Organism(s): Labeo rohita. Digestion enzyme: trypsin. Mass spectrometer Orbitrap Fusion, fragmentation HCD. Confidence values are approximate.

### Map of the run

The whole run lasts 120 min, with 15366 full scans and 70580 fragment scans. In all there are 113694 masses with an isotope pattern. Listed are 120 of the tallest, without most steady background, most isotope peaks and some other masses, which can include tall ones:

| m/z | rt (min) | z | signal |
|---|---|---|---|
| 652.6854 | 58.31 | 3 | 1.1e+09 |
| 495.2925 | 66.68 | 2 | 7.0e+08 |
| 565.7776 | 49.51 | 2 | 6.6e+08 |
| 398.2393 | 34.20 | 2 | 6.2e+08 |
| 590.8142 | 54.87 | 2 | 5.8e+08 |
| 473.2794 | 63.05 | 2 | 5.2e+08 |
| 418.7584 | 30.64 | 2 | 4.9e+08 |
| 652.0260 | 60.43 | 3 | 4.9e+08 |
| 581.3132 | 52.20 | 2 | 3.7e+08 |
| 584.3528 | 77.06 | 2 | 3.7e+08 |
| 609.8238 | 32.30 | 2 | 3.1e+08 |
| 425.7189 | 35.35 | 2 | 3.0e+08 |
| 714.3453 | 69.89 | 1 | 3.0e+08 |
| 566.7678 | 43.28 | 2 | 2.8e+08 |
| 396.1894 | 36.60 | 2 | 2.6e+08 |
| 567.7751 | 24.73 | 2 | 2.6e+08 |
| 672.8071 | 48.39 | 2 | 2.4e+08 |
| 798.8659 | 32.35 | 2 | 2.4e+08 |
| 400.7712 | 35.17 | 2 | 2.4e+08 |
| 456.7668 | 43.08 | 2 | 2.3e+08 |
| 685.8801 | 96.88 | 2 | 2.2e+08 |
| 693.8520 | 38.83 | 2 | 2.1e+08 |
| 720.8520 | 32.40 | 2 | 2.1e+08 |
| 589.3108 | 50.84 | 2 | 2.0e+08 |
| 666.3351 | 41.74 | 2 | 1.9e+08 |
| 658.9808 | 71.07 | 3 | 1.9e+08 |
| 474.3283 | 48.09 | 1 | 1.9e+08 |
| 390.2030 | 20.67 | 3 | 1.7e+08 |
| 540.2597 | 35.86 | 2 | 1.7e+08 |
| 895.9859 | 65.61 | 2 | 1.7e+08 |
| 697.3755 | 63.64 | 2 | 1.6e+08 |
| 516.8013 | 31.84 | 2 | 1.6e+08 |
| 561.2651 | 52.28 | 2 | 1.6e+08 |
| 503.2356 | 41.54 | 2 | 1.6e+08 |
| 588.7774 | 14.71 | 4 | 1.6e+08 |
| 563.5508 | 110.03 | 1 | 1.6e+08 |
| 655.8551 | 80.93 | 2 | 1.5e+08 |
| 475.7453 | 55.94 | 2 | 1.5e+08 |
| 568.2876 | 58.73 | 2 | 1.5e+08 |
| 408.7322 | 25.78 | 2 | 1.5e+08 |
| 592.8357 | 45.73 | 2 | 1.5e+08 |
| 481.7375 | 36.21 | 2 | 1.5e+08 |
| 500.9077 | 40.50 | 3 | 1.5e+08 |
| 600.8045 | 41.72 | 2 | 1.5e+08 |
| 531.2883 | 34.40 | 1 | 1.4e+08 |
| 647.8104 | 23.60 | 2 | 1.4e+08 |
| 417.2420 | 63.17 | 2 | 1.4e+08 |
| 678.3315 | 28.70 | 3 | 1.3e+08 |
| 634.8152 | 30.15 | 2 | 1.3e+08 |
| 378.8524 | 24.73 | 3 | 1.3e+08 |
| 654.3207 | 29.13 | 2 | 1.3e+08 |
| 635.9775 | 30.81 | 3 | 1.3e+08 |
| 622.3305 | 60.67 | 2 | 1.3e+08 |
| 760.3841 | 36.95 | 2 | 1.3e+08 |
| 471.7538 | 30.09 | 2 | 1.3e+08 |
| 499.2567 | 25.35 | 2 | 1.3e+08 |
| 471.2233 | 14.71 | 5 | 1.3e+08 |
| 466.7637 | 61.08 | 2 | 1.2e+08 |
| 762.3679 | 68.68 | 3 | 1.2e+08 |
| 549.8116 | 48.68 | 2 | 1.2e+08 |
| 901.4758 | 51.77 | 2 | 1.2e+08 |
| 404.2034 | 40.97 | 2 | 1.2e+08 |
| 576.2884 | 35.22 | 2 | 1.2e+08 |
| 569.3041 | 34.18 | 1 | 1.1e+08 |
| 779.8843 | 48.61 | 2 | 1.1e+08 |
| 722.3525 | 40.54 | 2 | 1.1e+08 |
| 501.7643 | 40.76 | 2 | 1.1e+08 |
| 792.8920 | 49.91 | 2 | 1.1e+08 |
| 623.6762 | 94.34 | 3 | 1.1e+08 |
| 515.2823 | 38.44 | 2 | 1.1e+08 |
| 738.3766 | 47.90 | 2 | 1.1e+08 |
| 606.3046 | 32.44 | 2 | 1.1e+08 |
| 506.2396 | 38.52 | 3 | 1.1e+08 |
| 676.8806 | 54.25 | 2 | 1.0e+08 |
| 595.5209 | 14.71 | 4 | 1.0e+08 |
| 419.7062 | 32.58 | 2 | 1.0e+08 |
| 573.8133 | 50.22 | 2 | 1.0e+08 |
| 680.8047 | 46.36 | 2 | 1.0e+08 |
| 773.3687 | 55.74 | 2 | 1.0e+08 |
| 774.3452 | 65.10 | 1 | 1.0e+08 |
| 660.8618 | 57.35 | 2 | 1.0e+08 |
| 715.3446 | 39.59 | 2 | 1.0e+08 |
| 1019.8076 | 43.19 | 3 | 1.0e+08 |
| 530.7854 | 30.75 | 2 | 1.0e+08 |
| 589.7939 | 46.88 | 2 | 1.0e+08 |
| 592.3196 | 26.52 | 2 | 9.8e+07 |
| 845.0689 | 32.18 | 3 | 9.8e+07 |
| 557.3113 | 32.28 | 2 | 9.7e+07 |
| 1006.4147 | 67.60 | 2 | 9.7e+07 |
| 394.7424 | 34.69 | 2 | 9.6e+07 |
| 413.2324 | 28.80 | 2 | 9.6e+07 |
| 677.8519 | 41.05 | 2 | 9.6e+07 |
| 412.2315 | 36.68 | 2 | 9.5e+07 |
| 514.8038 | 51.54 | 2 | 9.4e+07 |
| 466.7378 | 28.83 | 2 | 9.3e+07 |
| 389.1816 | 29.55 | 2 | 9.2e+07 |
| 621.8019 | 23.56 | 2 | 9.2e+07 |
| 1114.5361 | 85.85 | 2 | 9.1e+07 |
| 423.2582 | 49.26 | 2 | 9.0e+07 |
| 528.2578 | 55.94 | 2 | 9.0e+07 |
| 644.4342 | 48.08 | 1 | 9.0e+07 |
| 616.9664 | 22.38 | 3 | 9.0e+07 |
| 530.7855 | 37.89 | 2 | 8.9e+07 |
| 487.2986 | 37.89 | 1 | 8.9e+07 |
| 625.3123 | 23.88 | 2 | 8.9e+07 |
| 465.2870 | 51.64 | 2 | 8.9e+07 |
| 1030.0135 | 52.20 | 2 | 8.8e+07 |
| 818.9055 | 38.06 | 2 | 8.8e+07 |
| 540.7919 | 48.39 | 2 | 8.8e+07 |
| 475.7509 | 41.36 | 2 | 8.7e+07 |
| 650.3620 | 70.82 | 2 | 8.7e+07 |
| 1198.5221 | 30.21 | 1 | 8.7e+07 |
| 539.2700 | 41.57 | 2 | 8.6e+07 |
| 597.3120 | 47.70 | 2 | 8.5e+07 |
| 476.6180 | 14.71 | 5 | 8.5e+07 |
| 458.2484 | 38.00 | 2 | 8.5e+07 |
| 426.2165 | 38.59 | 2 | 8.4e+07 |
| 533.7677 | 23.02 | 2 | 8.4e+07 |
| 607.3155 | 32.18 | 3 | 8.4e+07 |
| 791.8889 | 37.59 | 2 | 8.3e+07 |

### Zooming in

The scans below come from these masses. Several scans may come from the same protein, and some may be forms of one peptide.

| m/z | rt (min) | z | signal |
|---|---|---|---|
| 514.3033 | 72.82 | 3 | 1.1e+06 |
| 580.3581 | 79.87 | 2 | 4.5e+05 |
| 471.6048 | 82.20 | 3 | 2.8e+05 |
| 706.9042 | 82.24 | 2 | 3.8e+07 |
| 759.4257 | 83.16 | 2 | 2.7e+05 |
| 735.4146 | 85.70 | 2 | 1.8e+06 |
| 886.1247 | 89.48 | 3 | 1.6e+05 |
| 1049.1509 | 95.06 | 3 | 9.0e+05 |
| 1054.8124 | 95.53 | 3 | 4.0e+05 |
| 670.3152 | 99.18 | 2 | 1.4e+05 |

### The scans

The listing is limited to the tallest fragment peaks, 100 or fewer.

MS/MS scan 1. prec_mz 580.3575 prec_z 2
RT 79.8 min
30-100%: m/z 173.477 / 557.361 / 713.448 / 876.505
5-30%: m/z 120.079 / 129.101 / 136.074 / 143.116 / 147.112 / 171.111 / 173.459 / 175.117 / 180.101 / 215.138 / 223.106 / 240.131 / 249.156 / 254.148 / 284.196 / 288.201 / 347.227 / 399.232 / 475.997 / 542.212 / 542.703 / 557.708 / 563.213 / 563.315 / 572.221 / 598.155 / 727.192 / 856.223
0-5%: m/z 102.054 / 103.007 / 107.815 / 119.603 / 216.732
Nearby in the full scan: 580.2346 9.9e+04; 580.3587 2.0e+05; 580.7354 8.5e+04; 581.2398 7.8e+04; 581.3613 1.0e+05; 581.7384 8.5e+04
Shortlist:
1) GLLYGVPISIK | confident
Peak annotations:
147.112,y1+
347.227,y3+
557.361,y5+
713.448,y7+
876.505,y8+
171.111,b2+
284.196,b3+
129.101,y1-H2O+
143.116,a2+
254.148,int. GVP
136.074,immonium Y

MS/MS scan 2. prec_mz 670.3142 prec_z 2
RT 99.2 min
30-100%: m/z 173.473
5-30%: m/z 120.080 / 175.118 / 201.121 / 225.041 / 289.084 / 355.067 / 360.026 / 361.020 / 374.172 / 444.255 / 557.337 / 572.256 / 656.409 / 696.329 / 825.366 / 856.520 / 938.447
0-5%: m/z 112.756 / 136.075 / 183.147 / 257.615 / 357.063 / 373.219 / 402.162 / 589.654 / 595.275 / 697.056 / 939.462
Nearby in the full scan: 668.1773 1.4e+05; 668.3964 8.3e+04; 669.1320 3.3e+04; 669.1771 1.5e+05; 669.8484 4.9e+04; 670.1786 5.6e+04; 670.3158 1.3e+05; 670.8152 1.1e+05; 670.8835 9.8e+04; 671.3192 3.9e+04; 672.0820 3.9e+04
Shortlist:
1) [Acetyl]-MDILETSAFDR | confident
Peak annotations:
175.118,y1+
595.275,y5+
696.329,y6+
825.366,y7+
938.447,y8+
289.084,b2+
402.162,b3+
374.172,a3+
120.080,immonium F

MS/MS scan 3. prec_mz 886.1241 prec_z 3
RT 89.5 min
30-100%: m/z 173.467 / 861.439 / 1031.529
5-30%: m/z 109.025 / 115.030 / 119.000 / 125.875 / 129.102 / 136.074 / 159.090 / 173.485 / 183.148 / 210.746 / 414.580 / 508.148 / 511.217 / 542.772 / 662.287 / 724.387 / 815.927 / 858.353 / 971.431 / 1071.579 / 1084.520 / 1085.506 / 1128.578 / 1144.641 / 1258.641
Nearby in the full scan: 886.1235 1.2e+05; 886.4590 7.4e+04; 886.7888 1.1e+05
Shortlist:
1) TPGGSSGGEGALIGGGGSILGIGTDIGGSVR | tentative
Peak annotations:
861.439,y9+
1031.529,y11+
1144.641,y12+
858.353,b11+
971.431,b12+
1084.520,b13+

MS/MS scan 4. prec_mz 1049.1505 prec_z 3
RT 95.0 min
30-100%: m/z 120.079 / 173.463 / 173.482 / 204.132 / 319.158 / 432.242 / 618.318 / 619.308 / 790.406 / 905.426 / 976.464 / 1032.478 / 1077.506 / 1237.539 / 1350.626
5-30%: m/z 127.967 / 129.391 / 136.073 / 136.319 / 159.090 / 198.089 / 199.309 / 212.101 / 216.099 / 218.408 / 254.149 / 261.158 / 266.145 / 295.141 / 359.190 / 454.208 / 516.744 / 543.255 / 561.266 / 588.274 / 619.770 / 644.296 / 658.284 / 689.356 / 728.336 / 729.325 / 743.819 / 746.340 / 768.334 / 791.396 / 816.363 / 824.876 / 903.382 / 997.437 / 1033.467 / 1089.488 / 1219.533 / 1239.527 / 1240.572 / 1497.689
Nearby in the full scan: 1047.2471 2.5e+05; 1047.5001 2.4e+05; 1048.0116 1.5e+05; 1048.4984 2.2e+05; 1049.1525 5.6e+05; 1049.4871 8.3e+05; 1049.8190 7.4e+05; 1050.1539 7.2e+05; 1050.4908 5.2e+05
Shortlist:
1) GTLSMANAGPNTNGSQFFIC[Carbamidomethyl]TADTAWLDGK | confident
Peak annotations:
204.132,y2+
319.158,y3+
432.242,y4+
618.318,y5+
689.356,y6+
790.406,y7+
905.426,y8+
976.464,y9+
1077.506,y10+
1237.539,y11+
1350.626,y12+
1497.689,y13+
359.190,b4+
561.266,b6+
746.340,b8+
1219.533,y11-H2O+
254.149,b3-H2O+
543.255,b6-H2O+
658.284,b7-NH3+
728.336,b8-H2O+
729.325,b8-NH3+
997.437,b11-NH3+
212.101,int. PN
261.158,int. FI
295.141,int. FF
120.079,immonium F
159.090,immonium W

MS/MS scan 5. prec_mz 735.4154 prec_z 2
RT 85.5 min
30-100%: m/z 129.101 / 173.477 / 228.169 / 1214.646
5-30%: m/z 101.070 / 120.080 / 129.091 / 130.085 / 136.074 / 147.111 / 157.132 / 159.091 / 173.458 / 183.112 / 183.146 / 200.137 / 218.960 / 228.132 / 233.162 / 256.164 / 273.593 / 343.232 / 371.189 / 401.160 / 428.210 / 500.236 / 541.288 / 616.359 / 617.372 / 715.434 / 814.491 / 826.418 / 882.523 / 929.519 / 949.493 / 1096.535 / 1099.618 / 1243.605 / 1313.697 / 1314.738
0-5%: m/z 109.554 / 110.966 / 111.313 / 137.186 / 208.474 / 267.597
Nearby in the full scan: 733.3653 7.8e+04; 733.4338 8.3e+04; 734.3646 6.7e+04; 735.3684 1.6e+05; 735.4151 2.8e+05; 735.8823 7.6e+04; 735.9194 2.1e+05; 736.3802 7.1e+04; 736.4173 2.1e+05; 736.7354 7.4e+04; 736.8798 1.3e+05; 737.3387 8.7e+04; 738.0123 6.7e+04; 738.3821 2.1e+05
Shortlist:
1) [Carbamidomethyl]-VVDGIDVVNIIEK | leaning
Peak annotations:
147.111,y1+
616.359,y5+
715.434,y6+
814.491,y7+
929.519,y8+
1099.618,y10+
1214.646,y11+
1313.697,y12+
256.164,b2+
371.189,b3+
428.210,b4+
541.288,b5+
130.085,y1-NH3+
129.101,a1+
228.169,a2+
200.137,int. NI-CO
228.132,int. NI
401.160,int. DGID

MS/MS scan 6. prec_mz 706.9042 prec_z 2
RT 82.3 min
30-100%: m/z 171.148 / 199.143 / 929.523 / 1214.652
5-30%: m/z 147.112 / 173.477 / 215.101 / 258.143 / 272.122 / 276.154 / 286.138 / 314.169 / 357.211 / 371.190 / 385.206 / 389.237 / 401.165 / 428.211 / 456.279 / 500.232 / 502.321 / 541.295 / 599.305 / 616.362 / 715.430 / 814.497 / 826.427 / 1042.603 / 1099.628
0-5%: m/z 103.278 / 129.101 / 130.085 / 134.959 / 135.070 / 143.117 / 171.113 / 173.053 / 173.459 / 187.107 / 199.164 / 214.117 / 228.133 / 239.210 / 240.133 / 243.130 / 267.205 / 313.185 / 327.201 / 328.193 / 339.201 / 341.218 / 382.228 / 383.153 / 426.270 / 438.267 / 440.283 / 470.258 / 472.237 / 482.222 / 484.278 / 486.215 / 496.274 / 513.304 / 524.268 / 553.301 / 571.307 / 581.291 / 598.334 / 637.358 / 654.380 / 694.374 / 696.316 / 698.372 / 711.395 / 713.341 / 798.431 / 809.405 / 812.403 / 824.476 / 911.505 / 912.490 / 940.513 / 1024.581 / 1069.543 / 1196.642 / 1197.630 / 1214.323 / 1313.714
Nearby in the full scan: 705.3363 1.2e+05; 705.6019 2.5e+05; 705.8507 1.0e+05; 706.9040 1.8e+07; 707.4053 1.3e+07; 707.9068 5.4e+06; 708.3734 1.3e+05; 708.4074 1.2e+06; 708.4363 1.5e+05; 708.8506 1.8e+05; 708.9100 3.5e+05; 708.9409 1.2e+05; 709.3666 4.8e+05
Shortlist:
1) VVDGIDVVNIIEK | confident
Peak annotations:
147.112,y1+
276.154,y2+
389.237,y3+
502.321,y4+
616.362,y5+
715.430,y6+
814.497,y7+
929.523,y8+
1042.603,y9+
1099.628,y10+
1214.652,y11+
1313.714,y12+
199.143,b2+
314.169,b3+
371.190,b4+
484.278,b5+
599.305,b6+
698.372,b7+
129.101,y1-H2O+
130.085,y1-NH3+
258.143,y2-H2O+
911.505,y8-H2O+
912.490,y8-NH3+
1196.642,y11-H2O+
1197.630,y11-NH3+
581.291,b6-H2O+
171.148,a2+
456.279,a5+
571.307,a6+
143.117,int. GI-CO
171.113,int. GI
173.053,int. DG
187.107,int. VD-CO
214.117,int. VN
215.101,int. VD
228.133,int. NI
243.130,int. IE
272.122,int. VDG
286.138,int. DGI
313.185,int. VVN
327.201,int. VNI
341.218,int. NII
385.206,int. VDGI
401.165,int. DGID
426.270,int. VVNI
428.211,int. DVVN
440.283,int. VNII
470.258,int. NIIE

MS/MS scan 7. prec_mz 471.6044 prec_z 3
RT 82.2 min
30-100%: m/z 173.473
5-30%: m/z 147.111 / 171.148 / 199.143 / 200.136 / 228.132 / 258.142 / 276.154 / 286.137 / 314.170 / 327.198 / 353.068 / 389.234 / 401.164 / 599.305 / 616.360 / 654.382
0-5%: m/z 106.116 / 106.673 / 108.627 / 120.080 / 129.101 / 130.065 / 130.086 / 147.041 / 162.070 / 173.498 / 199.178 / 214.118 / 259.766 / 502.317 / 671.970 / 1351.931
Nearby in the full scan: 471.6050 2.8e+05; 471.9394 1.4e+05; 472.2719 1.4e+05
The same neutral mass as scan 6, at another charge and at about the same time. Recurring here: that scan's b2+, b3+, b6+, y1+, y2+, y3+, y4+ and y5+.
Shortlist:
1) VVDGIDVVNIIEK | confident
Peak annotations:
147.111,y1+
276.154,y2+
389.234,y3+
502.317,y4+
616.360,y5+
199.143,b2+
314.170,b3+
599.305,b6+
129.101,y1-H2O+
130.086,y1-NH3+
258.142,y2-H2O+
130.065,y2-NH3++
171.148,a2+
286.137,int. DGI
327.198,int. VNI
401.164,int. DGID

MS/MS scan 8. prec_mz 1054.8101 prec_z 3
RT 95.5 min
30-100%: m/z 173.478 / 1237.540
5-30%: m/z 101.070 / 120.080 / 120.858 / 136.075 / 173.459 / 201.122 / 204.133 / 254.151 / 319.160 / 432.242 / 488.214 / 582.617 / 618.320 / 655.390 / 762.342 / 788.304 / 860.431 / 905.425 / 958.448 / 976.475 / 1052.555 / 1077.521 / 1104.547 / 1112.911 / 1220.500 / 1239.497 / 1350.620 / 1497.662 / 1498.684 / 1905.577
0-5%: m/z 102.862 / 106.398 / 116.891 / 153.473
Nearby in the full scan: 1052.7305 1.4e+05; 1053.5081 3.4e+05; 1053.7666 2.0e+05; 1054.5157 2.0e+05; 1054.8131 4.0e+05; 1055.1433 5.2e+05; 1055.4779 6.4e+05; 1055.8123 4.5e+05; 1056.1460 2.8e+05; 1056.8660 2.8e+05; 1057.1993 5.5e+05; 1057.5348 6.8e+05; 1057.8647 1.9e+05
Compared with scan 4, the neutral mass is about 16.98 Da heavier. Recurring here: scan 4's y3+, y4+, y5+, y8+, y9+, y10+, y11+ and y12+.
Shortlist:
1) GTLSM[Oxidation]ANAGPNTN[Deamidated]GSQFFIC[Carbamidomethyl]TADTAWLDGK | leaning
2) GTLSM[Oxidation]ANAGPN[Deamidated]TNGSQFFIC[Carbamidomethyl]TADTAWLDGK | doubtful
Peak annotations for the first candidate:
204.133,y2+
319.160,y3+
432.242,y4+
618.320,y5+
905.425,y8+
976.475,y9+
1077.521,y10+
1237.540,y11+
1350.620,y12+
762.342,b8+
958.448,y9-H2O+
1220.500,y11-NH3+
254.151,b3-H2O+
488.214,b5-H2O+
201.122,int. LS
101.070,immonium Q
120.080,immonium F

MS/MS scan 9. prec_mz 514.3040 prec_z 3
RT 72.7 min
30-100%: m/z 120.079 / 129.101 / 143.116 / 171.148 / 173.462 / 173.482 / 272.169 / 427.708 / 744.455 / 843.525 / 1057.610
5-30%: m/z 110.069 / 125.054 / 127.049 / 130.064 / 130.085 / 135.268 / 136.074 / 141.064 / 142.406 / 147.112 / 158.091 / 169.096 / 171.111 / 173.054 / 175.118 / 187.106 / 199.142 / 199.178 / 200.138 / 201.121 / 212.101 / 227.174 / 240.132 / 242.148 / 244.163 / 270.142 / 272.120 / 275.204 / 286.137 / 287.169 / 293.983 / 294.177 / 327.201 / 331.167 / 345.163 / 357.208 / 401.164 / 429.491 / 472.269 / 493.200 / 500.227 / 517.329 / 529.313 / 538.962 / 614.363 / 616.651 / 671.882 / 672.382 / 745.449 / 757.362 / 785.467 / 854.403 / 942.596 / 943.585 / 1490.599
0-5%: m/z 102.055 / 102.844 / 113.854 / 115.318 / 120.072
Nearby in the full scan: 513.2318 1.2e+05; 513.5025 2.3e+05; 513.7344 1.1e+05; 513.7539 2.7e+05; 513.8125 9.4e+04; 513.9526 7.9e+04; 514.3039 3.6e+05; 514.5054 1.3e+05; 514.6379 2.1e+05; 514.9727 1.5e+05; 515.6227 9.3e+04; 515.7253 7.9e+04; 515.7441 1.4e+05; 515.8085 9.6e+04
Against scan 6, the neutral mass is about 128.10 Da heavier. Recurring here: scan 6's b2+ and y1+. Moved by the same mass: scan 6's y3+ to 517.329 (y4+ here), y5+ to 744.455 (y6+ here), y6+ to 843.525 (y7+ here), y7+ to 942.596 (y8+ here), y8+ to 1057.610 (y9+ here).
Shortlist:
1) VVDGIDVVNIIEKK | confident
Peak annotations:
147.112,y1+
275.204,y2+
517.329,y4+
744.455,y6+
843.525,y7+
942.596,y8+
1057.610,y9+
529.313,y9++
614.363,y11++
671.882,y12++
199.142,b2+
129.101,y1-H2O+
130.085,y1-NH3+
171.148,a2+
272.120,int. VDG
286.137,int. DGI
327.201,int. VNI
401.164,int. DGID
102.055,immonium E
672.382,y12++ isotope

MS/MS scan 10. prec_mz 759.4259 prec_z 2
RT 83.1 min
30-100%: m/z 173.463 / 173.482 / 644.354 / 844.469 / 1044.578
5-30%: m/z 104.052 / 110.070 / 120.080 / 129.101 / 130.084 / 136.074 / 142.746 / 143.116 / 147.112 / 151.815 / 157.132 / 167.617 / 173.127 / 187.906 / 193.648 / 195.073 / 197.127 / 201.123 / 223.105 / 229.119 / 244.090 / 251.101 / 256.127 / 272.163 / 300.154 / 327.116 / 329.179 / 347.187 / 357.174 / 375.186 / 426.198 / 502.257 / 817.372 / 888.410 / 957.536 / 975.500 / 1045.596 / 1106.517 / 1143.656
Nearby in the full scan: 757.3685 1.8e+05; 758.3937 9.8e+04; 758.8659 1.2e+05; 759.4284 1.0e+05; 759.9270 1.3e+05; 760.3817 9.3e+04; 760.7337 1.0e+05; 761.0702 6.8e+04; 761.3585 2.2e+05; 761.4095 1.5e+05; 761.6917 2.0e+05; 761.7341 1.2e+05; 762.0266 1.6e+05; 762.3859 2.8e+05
Shortlist:
1) SSSIVSLSLPELTGK | fairly confident
Peak annotations:
147.112,y1+
644.354,y6+
844.469,y8+
957.536,y9+
1044.578,y10+
1143.656,y11+
375.186,b4+
129.101,y1-H2O+
130.084,y1-NH3+
244.090,b3-H2O+
357.174,b4-H2O+
347.187,a4+

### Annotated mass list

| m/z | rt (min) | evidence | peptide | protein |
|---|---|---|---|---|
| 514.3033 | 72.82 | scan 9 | VVDGIDVVNIIEKK | peptidylprolyl isomerase (A0A498N9I9) |
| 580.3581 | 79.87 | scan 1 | GLLYGVPISIK | Fatty-acid amide hydrolase 1 (A0ABQ8MK17) |
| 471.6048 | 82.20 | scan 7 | VVDGIDVVNIIEK | peptidylprolyl isomerase (A0A498N9I9) |
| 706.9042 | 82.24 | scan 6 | VVDGIDVVNIIEK | peptidylprolyl isomerase (A0A498N9I9) |
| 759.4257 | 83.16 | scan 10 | SSSIVSLSLPELTGK | Fatty-acid amide hydrolase 1 (A0ABQ8MK17) |
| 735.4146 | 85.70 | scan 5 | [Carbamidomethyl]-VVDGIDVVNIIEK (uncertain) | peptidylprolyl isomerase (A0A498N9I9), if the peptide is right |
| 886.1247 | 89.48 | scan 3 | TPGGSSGGEGALIGGGGSILGIGTDIGGSVR (uncertain) | Fatty-acid amide hydrolase 1 (A0ABQ8MK17), if the peptide is right |
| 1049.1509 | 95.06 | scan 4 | GTLSMANAGPNTNGSQFFIC[Carbamidomethyl]TADTAWLDGK | peptidylprolyl isomerase (A0A498N9I9) |
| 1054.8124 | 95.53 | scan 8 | GTLSM[Oxidation]ANAGPNTN[Deamidated]GSQFFIC[Carbamidomethyl]TADTAWLDGK (uncertain) | peptidylprolyl isomerase (A0A498N9I9) |
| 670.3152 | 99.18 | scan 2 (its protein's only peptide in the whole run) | [Acetyl]-MDILETSAFDR | Lysoplasmalogenase (A0ABQ8MW12) (rests on one peptide) |

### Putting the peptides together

- Scans 1 and 10: 2 peptides of Fatty-acid amide hydrolase 1 (H4Q32_011697, A0ABQ8MK17). These scans cover residues 77-91 and 140-150 of its 566 residues. Scan 3 may belong here too.
- Scans 4, 6, 7, 8 and 9: 3 peptides of peptidylprolyl isomerase (ROHU_036535, A0A498N9I9). These scans cover residues 892-921 and 928-941 of its 960 residues. Scan 5 may belong here too.